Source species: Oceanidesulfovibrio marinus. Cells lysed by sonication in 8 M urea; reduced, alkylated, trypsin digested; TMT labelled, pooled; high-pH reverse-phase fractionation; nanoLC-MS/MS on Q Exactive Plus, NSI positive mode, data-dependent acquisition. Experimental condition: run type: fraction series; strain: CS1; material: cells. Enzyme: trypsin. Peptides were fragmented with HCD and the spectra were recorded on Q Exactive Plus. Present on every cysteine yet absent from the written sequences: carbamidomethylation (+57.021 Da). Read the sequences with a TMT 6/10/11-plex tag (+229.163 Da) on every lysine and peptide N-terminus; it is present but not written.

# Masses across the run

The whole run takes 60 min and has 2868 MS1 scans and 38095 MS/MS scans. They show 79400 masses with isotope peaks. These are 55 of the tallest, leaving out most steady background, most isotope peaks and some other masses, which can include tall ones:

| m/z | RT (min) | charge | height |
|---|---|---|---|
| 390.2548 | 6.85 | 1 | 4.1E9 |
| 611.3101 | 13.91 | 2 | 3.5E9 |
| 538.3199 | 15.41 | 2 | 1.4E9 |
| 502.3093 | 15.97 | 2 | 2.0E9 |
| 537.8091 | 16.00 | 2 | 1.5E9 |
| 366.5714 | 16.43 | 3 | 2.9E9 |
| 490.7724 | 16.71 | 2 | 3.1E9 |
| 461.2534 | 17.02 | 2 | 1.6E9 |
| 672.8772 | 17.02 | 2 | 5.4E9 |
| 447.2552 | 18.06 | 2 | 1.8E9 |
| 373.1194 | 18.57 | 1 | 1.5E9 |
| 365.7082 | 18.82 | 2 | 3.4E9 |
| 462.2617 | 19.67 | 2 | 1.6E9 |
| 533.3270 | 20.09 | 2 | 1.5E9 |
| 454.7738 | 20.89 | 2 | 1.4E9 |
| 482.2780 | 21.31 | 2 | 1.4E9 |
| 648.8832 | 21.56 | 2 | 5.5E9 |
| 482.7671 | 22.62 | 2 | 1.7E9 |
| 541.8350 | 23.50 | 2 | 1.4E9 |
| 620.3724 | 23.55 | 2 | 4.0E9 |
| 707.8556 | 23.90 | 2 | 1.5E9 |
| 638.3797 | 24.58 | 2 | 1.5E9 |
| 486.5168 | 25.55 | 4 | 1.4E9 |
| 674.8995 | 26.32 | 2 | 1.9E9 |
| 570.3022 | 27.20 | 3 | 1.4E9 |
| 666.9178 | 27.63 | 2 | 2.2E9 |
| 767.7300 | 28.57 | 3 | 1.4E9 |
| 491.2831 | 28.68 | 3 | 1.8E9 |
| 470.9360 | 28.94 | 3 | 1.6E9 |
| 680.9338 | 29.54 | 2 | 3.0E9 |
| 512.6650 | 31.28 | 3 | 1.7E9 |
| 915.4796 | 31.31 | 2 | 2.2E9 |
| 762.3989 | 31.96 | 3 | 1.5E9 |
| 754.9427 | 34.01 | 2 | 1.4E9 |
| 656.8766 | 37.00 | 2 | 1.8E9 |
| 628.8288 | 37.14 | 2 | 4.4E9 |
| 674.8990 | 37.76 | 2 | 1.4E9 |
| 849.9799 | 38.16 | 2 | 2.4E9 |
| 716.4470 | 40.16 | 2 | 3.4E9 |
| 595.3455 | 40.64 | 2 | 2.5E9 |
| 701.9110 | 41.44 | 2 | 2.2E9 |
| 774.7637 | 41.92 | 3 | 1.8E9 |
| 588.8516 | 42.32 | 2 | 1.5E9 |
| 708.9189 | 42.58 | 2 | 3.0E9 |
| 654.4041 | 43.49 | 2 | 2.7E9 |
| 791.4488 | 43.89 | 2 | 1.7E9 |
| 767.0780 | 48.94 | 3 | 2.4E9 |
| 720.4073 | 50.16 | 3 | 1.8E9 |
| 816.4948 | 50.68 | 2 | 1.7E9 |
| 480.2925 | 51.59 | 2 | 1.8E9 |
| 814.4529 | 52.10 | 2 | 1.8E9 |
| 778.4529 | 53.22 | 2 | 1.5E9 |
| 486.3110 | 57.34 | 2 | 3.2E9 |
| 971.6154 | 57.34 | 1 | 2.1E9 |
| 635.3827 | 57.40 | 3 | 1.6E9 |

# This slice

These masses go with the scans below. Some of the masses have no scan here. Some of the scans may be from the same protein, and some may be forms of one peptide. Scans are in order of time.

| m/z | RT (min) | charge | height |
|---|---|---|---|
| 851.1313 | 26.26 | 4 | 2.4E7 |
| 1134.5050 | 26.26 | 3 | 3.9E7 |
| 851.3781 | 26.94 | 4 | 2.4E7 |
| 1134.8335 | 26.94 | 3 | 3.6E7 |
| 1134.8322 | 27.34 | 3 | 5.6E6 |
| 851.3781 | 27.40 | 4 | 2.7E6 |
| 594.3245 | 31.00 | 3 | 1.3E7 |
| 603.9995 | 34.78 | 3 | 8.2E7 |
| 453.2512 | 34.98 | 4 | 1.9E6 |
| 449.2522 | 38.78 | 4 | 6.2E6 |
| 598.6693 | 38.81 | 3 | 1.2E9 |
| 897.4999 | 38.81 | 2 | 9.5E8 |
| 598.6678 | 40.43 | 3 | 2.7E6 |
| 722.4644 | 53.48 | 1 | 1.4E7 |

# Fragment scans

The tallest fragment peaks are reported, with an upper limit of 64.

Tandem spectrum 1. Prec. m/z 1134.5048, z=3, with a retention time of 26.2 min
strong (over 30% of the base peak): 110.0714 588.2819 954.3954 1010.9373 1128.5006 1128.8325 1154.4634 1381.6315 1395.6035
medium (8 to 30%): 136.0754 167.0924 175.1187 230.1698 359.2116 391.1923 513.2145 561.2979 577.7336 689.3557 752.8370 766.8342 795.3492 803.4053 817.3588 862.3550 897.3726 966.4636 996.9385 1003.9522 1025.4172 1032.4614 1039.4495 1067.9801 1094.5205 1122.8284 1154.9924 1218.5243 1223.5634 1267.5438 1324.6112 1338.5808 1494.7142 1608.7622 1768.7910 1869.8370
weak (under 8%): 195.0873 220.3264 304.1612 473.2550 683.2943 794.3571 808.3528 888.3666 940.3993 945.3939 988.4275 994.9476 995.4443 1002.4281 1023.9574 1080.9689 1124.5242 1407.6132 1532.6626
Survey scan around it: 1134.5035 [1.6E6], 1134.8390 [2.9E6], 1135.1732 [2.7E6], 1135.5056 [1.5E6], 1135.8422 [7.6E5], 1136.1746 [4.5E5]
Sequence: ENDCNYELAGHTCNIGTEQYNQGLSER (0.99)
From: OmpA-like domain-containing protein (DQK91_12675, A0A6P1ZG84)
Peak labels:
110.0714 → Imm-H
136.0754 → Imm-Y
167.0924 → int. GH-CO
175.1187 → y(1)
195.0873 → int. GH
230.1698 → intact tag
304.1612 → y(2)
359.2116 → b(1)
391.1923 → y(3)
473.2550 → b(2)
561.2979 → y(5)
588.2819 → b(3)
689.3557 → y(6)
766.8342 → b(11)^2
803.4053 → y(7)
808.3528 → b(12)-H2O^2
817.3588 → b(12)^2
862.3550 → b(5)
888.3666 → b(13)-H2O^2
897.3726 → b(13)^2
945.3939 → b(14)-H2O^2
954.3954 → b(14)^2
966.4636 → y(8)
994.9476 → y(17)-H2O^2
995.4443 → y(17)-NH3^2
1002.4281 → b(15)-NH3^2
1003.9522 → y(17)^2
1010.9373 → b(15)^2
1023.9574 → y(18)-NH3^2
1025.4172 → b(6)
1032.4614 → y(18)^2
1039.4495 → b(16)^2
1067.9801 → y(19)^2
1080.9689 → b(17)-H2O^2
1094.5205 → y(9)
1124.5242 → y(20)^2
1128.5006 → p-H2O^3
1128.8325 → p-NH3^3
1154.4634 → b(7)
1218.5243 → b(19)^2
1223.5634 → y(10)
1267.5438 → b(8)
1324.6112 → y(11)
1338.5808 → b(9)
1381.6315 → y(12)
1395.6035 → b(10)
1407.6132 → y(24)^2
1494.7142 → y(13)
1532.6626 → b(11)
1608.7622 → y(14)
1768.7910 → y(15)
1869.8370 → y(16)

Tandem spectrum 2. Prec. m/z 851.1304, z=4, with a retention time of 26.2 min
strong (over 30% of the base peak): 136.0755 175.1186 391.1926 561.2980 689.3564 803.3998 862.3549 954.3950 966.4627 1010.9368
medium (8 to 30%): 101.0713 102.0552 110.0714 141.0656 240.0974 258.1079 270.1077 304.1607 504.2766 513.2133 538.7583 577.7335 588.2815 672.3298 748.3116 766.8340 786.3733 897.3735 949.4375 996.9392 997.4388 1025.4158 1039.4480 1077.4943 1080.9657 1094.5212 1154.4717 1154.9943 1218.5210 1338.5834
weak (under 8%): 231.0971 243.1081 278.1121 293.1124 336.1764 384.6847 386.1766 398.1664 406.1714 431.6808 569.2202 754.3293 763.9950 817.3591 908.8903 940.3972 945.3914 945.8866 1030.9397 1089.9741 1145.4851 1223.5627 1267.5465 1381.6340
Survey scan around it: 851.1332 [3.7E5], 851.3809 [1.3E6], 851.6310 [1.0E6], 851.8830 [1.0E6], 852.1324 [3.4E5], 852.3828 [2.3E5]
The same neutral mass as scan 1, in a different charge state and at about the same time. Recurring here: scan 1's y(3), y(5), y(6), y(7), y(8), y(9), y(10) and y(12).
Sequence: ENDCNYELAGHTCNIGTEQYNQGLSER (0.99)
From: OmpA-like domain-containing protein (DQK91_12675, A0A6P1ZG84)
Peak labels:
101.0713 → Imm-Q
102.0552 → Imm-E
110.0714 → Imm-H
136.0755 → Imm-Y
175.1186 → y(1)
231.0971 → int. TE
240.0974 → int. EQ-H2O
243.1081 → int. NQ
258.1079 → int. EQ
278.1121 → int. NY
293.1124 → int. YE
304.1607 → y(2)
336.1764 → y(6)-H2O^2
391.1926 → y(3)
406.1714 → int. QYN
504.2766 → y(4)
538.7583 → y(9)-H2O^2
561.2980 → y(5)
588.2815 → b(3)
672.3298 → y(6)-NH3
689.3564 → y(6)
748.3116 → b(4)
766.8340 → b(11)^2
786.3733 → y(7)-NH3
803.3998 → y(7)
817.3591 → b(12)^2
862.3549 → b(5)
897.3735 → b(13)^2
945.3914 → b(14)-H2O^2
945.8866 → b(14)-NH3^2
949.4375 → y(8)-NH3
954.3950 → b(14)^2
966.4627 → y(8)
1010.9368 → b(15)^2
1025.4158 → b(6)
1030.9397 → b(16)-NH3^2
1039.4480 → b(16)^2
1077.4943 → y(9)-NH3
1080.9657 → b(17)-H2O^2
1089.9741 → b(17)^2
1094.5212 → y(9)
1145.4851 → b(18)-H2O^2
1218.5210 → b(19)^2
1223.5627 → y(10)
1267.5465 → b(8)
1338.5834 → b(9)
1381.6340 → y(12)

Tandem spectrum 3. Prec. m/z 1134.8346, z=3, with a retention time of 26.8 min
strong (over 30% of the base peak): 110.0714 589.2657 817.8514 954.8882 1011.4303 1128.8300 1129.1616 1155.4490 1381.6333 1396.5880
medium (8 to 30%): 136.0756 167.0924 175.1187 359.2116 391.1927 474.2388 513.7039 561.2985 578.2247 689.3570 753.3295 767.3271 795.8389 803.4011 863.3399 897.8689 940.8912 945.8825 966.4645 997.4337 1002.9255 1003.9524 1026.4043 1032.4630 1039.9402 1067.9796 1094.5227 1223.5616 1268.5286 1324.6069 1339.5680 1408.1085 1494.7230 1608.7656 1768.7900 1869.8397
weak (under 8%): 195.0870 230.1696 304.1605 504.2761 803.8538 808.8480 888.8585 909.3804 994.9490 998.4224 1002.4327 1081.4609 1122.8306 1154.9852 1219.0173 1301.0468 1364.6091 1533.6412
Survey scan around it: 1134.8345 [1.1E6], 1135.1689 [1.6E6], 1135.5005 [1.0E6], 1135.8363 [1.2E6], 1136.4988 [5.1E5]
Compared with scan 1, this peptide measures about 0.99 Da heavier. Recurring here: that scan's y(12), y(13), y(14), y(15), y(16), y(17)^2, y(18)^2 and y(19)^2. Shifted by that mass: scan 1's b(2) to 474.2388, b(3) to 589.2657, b(5) to 863.3399, b(6) to 1026.4043, b(7) to 1155.4490.
Sequence: EN(deam)DCNYELAGHTCNIGTEQYNQGLSER (0.99)
From: OmpA-like domain-containing protein (DQK91_12675, A0A6P1ZG84)
Peak labels:
110.0714 → Imm-H
136.0756 → Imm-Y
167.0924 → int. GH-CO
175.1187 → y(1)
195.0870 → int. GH
230.1696 → intact tag
304.1605 → y(2)
359.2116 → b(1)
391.1927 → y(3)
474.2388 → b(2)
504.2761 → y(4)
561.2985 → y(5)
589.2657 → b(3)
689.3570 → y(6)
767.3271 → b(11)^2
803.4011 → y(7)
808.8480 → b(12)-H2O^2
817.8514 → b(12)^2
863.3399 → b(5)
888.8585 → b(13)-H2O^2
897.8689 → b(13)^2
945.8825 → b(14)-H2O^2
954.8882 → b(14)^2
966.4645 → y(8)
994.9490 → y(17)-H2O^2
1002.4327 → b(15)-H2O^2
1002.9255 → b(15)-NH3^2
1003.9524 → y(17)^2
1011.4303 → b(15)^2
1026.4043 → b(6)
1032.4630 → y(18)^2
1039.9402 → b(16)^2
1067.9796 → y(19)^2
1081.4609 → b(17)-H2O^2
1094.5227 → y(9)
1128.8300 → p-H2O^3
1129.1616 → p-NH3^3
1154.9852 → b(18)^2
1155.4490 → b(7)
1219.0173 → b(19)^2
1223.5616 → y(10)
1268.5286 → b(8)
1324.6069 → y(11)
1339.5680 → b(9)
1364.6091 → y(12)-NH3
1381.6333 → y(12)
1396.5880 → b(10)
1494.7230 → y(13)
1533.6412 → b(11)
1608.7656 → y(14)
1768.7900 → y(15)
1869.8397 → y(16)

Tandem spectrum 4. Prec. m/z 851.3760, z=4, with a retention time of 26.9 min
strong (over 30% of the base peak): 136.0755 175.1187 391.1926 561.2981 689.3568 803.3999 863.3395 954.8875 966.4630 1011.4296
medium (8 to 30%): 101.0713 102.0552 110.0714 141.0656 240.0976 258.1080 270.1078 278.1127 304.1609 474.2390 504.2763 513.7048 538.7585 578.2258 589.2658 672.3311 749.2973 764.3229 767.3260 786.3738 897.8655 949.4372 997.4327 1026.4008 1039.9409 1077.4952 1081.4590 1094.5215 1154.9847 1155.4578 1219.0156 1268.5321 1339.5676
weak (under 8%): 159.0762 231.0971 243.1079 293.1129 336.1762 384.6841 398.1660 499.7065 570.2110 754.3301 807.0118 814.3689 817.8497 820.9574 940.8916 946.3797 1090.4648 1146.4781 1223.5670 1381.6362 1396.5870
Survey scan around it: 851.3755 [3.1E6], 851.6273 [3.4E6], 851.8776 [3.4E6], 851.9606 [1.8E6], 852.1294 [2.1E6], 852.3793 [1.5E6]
Same neutral mass as scan 3, in a different charge state and at about the same time. The peaks in common include that scan's y(4), y(5), y(6), y(7), y(8), y(9), y(10) and y(12).
Sequence: EN(deam)DCNYELAGHTCNIGTEQYNQGLSER (0.98)
From: OmpA-like domain-containing protein (DQK91_12675, A0A6P1ZG84)
Peak labels:
101.0713 → Imm-Q
102.0552 → Imm-E
110.0714 → Imm-H
136.0755 → Imm-Y
141.0656 → int. GT-H2O
159.0762 → int. GT
175.1187 → y(1)
231.0971 → int. TE
240.0976 → int. EQ-H2O
243.1079 → int. NQ
258.1080 → int. EQ
278.1127 → int. NY
293.1129 → int. YE
304.1609 → y(2)
336.1762 → y(6)-H2O^2
391.1926 → y(3)
474.2390 → b(2)
504.2763 → y(4)
538.7585 → y(9)-H2O^2
561.2981 → y(5)
589.2658 → b(3)
672.3311 → y(6)-NH3
689.3568 → y(6)
749.2973 → b(4)
767.3260 → b(11)^2
786.3738 → y(7)-NH3
803.3999 → y(7)
817.8497 → b(12)^2
863.3395 → b(5)
897.8655 → b(13)^2
946.3797 → b(14)-NH3^2
949.4372 → y(8)-NH3
954.8875 → b(14)^2
966.4630 → y(8)
1011.4296 → b(15)^2
1026.4008 → b(6)
1039.9409 → b(16)^2
1077.4952 → y(9)-NH3
1081.4590 → b(17)-H2O^2
1090.4648 → b(17)^2
1094.5215 → y(9)
1146.4781 → b(18)-NH3^2
1154.9847 → b(18)^2
1219.0156 → b(19)^2
1223.5670 → y(10)
1268.5321 → b(8)
1339.5676 → b(9)
1381.6362 → y(12)
1396.5870 → b(10)

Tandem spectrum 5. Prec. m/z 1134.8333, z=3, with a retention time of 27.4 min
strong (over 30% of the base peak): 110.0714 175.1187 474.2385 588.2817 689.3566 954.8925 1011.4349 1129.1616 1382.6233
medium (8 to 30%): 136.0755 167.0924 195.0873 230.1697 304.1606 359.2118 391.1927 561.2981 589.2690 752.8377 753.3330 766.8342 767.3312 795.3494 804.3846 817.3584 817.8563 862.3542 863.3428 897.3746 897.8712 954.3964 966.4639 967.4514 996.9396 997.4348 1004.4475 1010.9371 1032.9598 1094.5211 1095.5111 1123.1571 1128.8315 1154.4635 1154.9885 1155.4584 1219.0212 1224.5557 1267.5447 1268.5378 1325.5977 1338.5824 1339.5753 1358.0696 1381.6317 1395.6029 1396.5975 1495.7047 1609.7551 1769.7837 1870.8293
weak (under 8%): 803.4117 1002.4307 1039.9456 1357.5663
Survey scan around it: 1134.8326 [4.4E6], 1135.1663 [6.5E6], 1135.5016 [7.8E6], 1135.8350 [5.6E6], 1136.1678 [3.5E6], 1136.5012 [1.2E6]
The same neutral mass as scan 4, at another charge. A modification may sit on another residue here, which would move the fragments between the two sites. Shared peaks include that scan's y(1), y(2), y(3), y(5) and y(6).
Sequence: ENDCNYELAGHTCNIGTEQYN(deam)QGLSER (0.85) or ENDCNYELAGHTCNIGTEQ(deam)YNQGLSER (0.05)
From: OmpA-like domain-containing protein (DQK91_12675, A0A6P1ZG84)
Peak labels for the leading candidate:
110.0714 → Imm-H
136.0755 → Imm-Y
167.0924 → int. GH-CO
175.1187 → y(1)
195.0873 → int. GH
230.1697 → intact tag
304.1606 → y(2)
359.2118 → b(1)
391.1927 → y(3)
561.2981 → y(5)
588.2817 → b(3)
689.3566 → y(6)
766.8342 → b(11)^2
767.3312 → b(11)^2 isotope
804.3846 → y(7)
817.3584 → b(12)^2
817.8563 → b(12)^2 isotope
862.3542 → b(5)
897.3746 → b(13)^2
897.8712 → b(13)^2 isotope
954.3964 → b(14)^2
954.8925 → b(14)^2 isotope
967.4514 → y(8)
1002.4307 → b(15)-NH3^2
1004.4475 → y(17)^2
1010.9371 → b(15)^2
1011.4349 → b(15)^2 isotope
1032.9598 → y(18)^2
1095.5111 → y(9)
1128.8315 → p-H2O^3
1129.1616 → p-NH3^3
1154.4635 → b(7)
1155.4584 → b(7) isotope
1224.5557 → y(10)
1267.5447 → b(8)
1268.5378 → b(8) isotope
1325.5977 → y(11)
1338.5824 → b(9)
1339.5753 → b(9) isotope
1357.5663 → b(21)^2
1358.0696 → b(21)^2 isotope
1382.6233 → y(12)
1395.6029 → b(10)
1396.5975 → b(10) isotope
1495.7047 → y(13)
1609.7551 → y(14)
1769.7837 → y(15)
1870.8293 → y(16)

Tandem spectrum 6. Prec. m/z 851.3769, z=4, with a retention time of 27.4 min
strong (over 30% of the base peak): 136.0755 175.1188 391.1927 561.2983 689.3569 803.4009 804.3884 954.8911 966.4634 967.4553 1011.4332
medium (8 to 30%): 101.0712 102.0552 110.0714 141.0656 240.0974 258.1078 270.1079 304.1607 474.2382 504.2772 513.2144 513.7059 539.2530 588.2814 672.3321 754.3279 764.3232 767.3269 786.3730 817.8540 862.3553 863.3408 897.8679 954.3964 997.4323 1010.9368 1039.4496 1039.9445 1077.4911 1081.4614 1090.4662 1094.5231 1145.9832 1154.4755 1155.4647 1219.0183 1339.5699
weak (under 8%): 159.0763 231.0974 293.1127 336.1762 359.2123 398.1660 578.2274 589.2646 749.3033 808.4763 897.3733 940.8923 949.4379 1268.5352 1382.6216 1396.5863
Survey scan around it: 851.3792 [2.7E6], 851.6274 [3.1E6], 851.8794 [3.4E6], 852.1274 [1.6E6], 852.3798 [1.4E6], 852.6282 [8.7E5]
Same neutral mass as scan 5, at another charge and at about the same time. A modification may sit on another residue here, which would move the fragments between the two sites. The peaks in common include that scan's b(1), y(1), y(2), y(3), y(5) and y(6).
Sequence: EN(deam)DCNYELAGHTCNIGTEQYNQGLSER (0.95)
From: OmpA-like domain-containing protein (DQK91_12675, A0A6P1ZG84)
Peak labels:
101.0712 → Imm-Q
102.0552 → Imm-E
110.0714 → Imm-H
136.0755 → Imm-Y
141.0656 → int. GT-H2O
159.0763 → int. GT
175.1188 → y(1)
231.0974 → int. TE
240.0974 → int. EQ-H2O
258.1078 → int. EQ
293.1127 → int. YE
304.1607 → y(2)
336.1762 → y(6)-H2O^2
359.2123 → b(1)
391.1927 → y(3)
474.2382 → b(2)
504.2772 → y(4)
539.2530 → y(9)-NH3^2
561.2983 → y(5)
589.2646 → b(3)
672.3321 → y(6)-NH3
689.3569 → y(6)
749.3033 → b(4)
767.3269 → b(11)^2
786.3730 → y(7)-NH3
803.4009 → y(7)
817.8540 → b(12)^2
863.3408 → b(5)
897.8679 → b(13)^2
949.4379 → y(8)-NH3
954.8911 → b(14)^2
966.4634 → y(8)
1011.4332 → b(15)^2
1039.9445 → b(16)^2
1077.4911 → y(9)-NH3
1081.4614 → b(17)-H2O^2
1090.4662 → b(17)^2
1094.5231 → y(9)
1145.9832 → b(18)-H2O^2
1219.0183 → b(19)^2
1268.5352 → b(8)
1339.5699 → b(9)
1396.5863 → b(10)

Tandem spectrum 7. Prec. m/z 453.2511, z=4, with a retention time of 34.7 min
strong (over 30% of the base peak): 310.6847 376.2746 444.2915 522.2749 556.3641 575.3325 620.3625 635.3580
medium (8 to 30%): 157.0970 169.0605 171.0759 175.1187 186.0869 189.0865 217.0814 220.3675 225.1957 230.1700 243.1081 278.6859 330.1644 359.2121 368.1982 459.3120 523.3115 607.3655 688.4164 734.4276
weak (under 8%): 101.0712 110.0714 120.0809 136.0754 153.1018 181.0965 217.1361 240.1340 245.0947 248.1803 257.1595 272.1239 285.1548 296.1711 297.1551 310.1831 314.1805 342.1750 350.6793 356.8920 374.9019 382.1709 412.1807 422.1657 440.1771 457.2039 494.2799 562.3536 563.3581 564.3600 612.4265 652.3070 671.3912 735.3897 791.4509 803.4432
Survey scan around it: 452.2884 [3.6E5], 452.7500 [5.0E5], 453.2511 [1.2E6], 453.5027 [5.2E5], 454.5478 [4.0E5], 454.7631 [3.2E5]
Sequence: EYLVGQGVDPM(ox)K (0.99)
From: OmpA-like domain-containing protein (DQK91_12675, A0A6P1ZG84)
Peak labels:
101.0712 → Imm-Q
136.0754 → Imm-Y
157.0970 → int. VG
186.0869 → int. GQ
230.1700 → intact tag
243.1081 → int. GQG
245.0947 → int. PM(ox)
272.1239 → int. GVD
278.6859 → y(3)-CH4SO^2
285.1548 → int. VGQ
310.6847 → y(3)^2
342.1750 → int. VGQG
359.2121 → b(1)
368.1982 → y(4)^2
376.2746 → y(1)
459.3120 → y(2)-CH4SO
494.2799 → a(2)
522.2749 → b(2)
523.3115 → y(2)
556.3641 → y(3)-CH4SO
607.3655 → a(3)
620.3625 → y(3)
635.3580 → b(3)
671.3912 → y(4)-CH4SO
734.4276 → b(4)
735.3897 → y(4)
791.4509 → b(5)

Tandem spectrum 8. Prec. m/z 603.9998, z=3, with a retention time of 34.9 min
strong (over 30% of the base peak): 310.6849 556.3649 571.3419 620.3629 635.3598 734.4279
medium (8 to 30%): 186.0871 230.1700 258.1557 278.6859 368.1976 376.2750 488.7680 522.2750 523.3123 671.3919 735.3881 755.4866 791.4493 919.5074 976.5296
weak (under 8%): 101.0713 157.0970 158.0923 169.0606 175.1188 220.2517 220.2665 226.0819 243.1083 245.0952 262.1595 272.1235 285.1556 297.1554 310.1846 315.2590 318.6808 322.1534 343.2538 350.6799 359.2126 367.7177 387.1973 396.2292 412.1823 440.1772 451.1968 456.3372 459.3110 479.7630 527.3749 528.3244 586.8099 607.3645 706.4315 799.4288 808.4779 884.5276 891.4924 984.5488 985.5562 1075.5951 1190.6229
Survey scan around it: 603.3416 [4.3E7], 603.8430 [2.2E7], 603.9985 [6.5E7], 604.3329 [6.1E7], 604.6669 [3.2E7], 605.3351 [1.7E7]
Same neutral mass as scan 7, at another charge and at about the same time. The peaks in common include that scan's b(4), b(5), y(1), y(2), y(3), y(3)^2, y(4) and y(4)^2.
Sequence: EYLVGQGVDPM(ox)K (0.99)
From: OmpA-like domain-containing protein (DQK91_12675, A0A6P1ZG84)
Peak labels:
101.0713 → Imm-Q
157.0970 → int. VG
158.0923 → int. GQ-CO
186.0871 → int. GQ
230.1700 → intact tag
243.1083 → int. GQG
245.0952 → int. PM(ox)
262.1595 → y(2)^2
272.1235 → int. GVD
278.6859 → y(3)-CH4SO^2
285.1556 → int. VGQ
310.6849 → y(3)^2
359.2126 → b(1)
368.1976 → y(4)^2
376.2750 → y(1)
459.3110 → y(2)-CH4SO
522.2750 → b(2)
523.3123 → y(2)
556.3649 → y(3)-CH4SO
607.3645 → a(3)
620.3629 → y(3)
635.3598 → b(3)
671.3919 → y(4)-CH4SO
706.4315 → a(4)
734.4279 → b(4)
735.3881 → y(4)
791.4493 → b(5)
919.5074 → b(6)
976.5296 → b(7)
1075.5951 → b(8)
1190.6229 → b(9)
Likely co-fragmented peptide: LIAIDEM(ox)R (2+), giving y(1) 175.1188, y(2) 322.1534, y(3) 451.1968, b(2) 456.3372, b(3) 527.3749, b(5) 755.4866, b(6) 884.5276

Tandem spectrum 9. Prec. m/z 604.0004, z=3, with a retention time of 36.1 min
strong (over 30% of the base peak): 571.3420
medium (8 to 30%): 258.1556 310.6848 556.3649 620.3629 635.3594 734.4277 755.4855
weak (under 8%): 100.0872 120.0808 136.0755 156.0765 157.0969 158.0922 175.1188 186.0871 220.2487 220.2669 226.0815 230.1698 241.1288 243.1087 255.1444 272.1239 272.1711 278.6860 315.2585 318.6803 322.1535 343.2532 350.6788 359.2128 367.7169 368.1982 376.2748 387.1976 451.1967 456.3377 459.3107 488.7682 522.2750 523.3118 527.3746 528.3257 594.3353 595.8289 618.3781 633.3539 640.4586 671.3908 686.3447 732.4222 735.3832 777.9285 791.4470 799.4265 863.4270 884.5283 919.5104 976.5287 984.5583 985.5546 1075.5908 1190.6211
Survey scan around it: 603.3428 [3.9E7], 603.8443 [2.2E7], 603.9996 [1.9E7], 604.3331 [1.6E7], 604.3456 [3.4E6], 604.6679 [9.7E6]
Same precursor as scan 8. Shared peaks include scan 8's b(8), b(9), y(1), y(2), y(3), y(3)^2, y(4) and y(4)^2.
Sequence: EYLVGQGVDPM(ox)K (0.99)
From: OmpA-like domain-containing protein (DQK91_12675, A0A6P1ZG84)
Peak labels:
136.0755 → Imm-Y
230.1698 → intact tag
243.1087 → int. GQG
272.1239 → int. GVD
278.6860 → y(3)-CH4SO^2
310.6848 → y(3)^2
359.2128 → b(1)
368.1982 → y(4)^2
376.2748 → y(1)
459.3107 → y(2)-CH4SO
522.2750 → b(2)
523.3118 → y(2)
556.3649 → y(3)-CH4SO
620.3629 → y(3)
635.3594 → b(3)
671.3908 → y(4)-CH4SO
734.4277 → b(4)
735.3832 → y(4)
791.4470 → b(5)
919.5104 → b(6)
976.5287 → b(7)
1075.5908 → b(8)
1190.6211 → b(9)
Likely co-fragmented peptide: LIAIDEM(ox)R (2+), giving y(1) 175.1188, y(2) 322.1535, y(3) 451.1967, b(2) 456.3377, b(3) 527.3746, b(4) 640.4586, b(5) 755.4855, y(7) 863.4270, b(6) 884.5283

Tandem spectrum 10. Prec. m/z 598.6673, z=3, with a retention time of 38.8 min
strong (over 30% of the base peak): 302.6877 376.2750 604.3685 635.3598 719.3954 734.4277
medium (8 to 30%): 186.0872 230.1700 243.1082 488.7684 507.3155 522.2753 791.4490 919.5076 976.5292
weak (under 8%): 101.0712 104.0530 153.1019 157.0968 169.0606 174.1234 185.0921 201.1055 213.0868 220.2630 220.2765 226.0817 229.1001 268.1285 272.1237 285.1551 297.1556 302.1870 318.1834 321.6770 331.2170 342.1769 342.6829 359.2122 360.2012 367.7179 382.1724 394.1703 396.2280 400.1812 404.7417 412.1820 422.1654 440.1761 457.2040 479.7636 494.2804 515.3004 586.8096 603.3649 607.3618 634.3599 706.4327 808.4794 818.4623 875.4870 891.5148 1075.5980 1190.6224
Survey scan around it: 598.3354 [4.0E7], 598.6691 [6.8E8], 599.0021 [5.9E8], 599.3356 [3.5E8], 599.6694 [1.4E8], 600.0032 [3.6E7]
Against scan 7, the neutral mass is about 16.00 Da lighter. Recurring here: that scan's b(1), b(2), b(3), b(4), b(5) and y(1). Shifted by that mass, divided by the ion's charge: scan 7's y(2) to 507.3155, y(3) to 604.3685, y(3)^2 to 302.6877, y(4) to 719.3954, y(4)^2 to 360.2012.
Sequence: EYLVGQGVDPMK (0.99)
From: OmpA-like domain-containing protein (DQK91_12675, A0A6P1ZG84)
Peak labels:
101.0712 → Imm-Q
104.0530 → Imm-M
157.0968 → int. VG
185.0921 → int. DP-CO
186.0872 → int. GQ
201.1055 → int. PM-CO
213.0868 → int. DP
229.1001 → int. PM
230.1700 → intact tag
243.1082 → int. GQG
272.1237 → int. GVD
285.1551 → int. VGQ
302.6877 → y(3)^2
331.2170 → a(1)
342.1769 → int. VGQG
359.2122 → b(1)
360.2012 → y(4)^2
376.2750 → y(1)
400.1812 → int. QGVD
494.2804 → a(2)
507.3155 → y(2)
522.2753 → b(2)
604.3685 → y(3)
607.3618 → a(3)
635.3598 → b(3)
706.4327 → a(4)
719.3954 → y(4)
734.4277 → b(4)
791.4490 → b(5)
818.4623 → y(5)
875.4870 → y(6)
891.5148 → a(6)
919.5076 → b(6)
976.5292 → b(7)
1075.5980 → b(8)
1190.6224 → b(9)

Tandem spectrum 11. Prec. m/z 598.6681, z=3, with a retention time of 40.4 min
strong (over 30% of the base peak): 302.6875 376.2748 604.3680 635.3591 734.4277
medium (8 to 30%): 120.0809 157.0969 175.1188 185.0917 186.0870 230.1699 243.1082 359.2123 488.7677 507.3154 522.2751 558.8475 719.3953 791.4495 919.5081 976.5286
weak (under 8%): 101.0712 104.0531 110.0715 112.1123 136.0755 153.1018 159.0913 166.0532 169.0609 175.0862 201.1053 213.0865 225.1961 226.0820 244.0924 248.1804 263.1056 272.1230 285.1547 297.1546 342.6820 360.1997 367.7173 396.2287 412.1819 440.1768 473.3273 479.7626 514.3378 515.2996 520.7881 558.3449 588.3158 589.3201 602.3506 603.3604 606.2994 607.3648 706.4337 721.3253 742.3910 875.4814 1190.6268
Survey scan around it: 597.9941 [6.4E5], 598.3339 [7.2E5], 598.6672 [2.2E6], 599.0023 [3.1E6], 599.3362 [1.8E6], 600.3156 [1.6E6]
The same precursor as scan 10, but 2 min later. Recurring here: that scan's b(9), y(1), y(2), y(3), y(3)^2, y(4), y(4)^2 and y(6).
Sequence: EYLVGQGVDPMK (0.99)
From: OmpA-like domain-containing protein (DQK91_12675, A0A6P1ZG84)
Peak labels:
101.0712 → Imm-Q
104.0531 → Imm-M
136.0755 → Imm-Y
157.0969 → int. VG
185.0917 → int. DP-CO
186.0870 → int. GQ
213.0865 → int. DP
230.1699 → intact tag
243.1082 → int. GQG
272.1230 → int. GVD
285.1547 → int. VGQ
302.6875 → y(3)^2
359.2123 → b(1)
360.1997 → y(4)^2
376.2748 → y(1)
507.3154 → y(2)
522.2751 → b(2)
604.3680 → y(3)
607.3648 → a(3)
635.3591 → b(3)
706.4337 → a(4)
719.3953 → y(4)
734.4277 → b(4)
791.4495 → b(5)
875.4814 → y(6)
919.5081 → b(6)
976.5286 → b(7)
1190.6268 → b(9)

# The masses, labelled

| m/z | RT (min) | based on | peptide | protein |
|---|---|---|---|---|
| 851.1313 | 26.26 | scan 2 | ENDCNYELAGHTCNIGTEQYNQGLSER | OmpA-like domain-containing protein (A0A6P1ZG84) |
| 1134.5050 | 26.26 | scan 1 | ENDCNYELAGHTCNIGTEQYNQGLSER | OmpA-like domain-containing protein (A0A6P1ZG84) |
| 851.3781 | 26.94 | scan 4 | EN(deam)DCNYELAGHTCNIGTEQYNQGLSER | OmpA-like domain-containing protein (A0A6P1ZG84) |
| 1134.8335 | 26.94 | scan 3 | EN(deam)DCNYELAGHTCNIGTEQYNQGLSER | OmpA-like domain-containing protein (A0A6P1ZG84) |
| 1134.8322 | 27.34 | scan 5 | ENDCNYELAGHTCNIGTEQYN(deam)QGLSER (site uncertain) | OmpA-like domain-containing protein (A0A6P1ZG84) |
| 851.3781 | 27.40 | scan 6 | EN(deam)DCNYELAGHTCNIGTEQYNQGLSER | OmpA-like domain-containing protein (A0A6P1ZG84) |
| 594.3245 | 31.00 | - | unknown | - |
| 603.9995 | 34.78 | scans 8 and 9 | EYLVGQGVDPM(ox)K | OmpA-like domain-containing protein (A0A6P1ZG84) |
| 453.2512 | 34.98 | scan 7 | EYLVGQGVDPM(ox)K | OmpA-like domain-containing protein (A0A6P1ZG84) |
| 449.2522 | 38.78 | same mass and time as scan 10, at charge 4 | EYLVGQGVDPMK | OmpA-like domain-containing protein (A0A6P1ZG84) |
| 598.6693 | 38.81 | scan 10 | EYLVGQGVDPMK | OmpA-like domain-containing protein (A0A6P1ZG84) |
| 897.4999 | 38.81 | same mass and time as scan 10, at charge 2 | EYLVGQGVDPMK | OmpA-like domain-containing protein (A0A6P1ZG84) |
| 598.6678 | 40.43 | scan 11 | EYLVGQGVDPMK | OmpA-like domain-containing protein (A0A6P1ZG84) |
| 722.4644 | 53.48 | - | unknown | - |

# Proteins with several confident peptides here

- Scans 1, 2, 3, 4, 5, 6, 7, 8, 9, 10 and 11: 2 peptides of OmpA-like domain-containing protein (DQK91_12675, A0A6P1ZG84). These scans cover residues 263-289 and 296-307 of its 340 residues.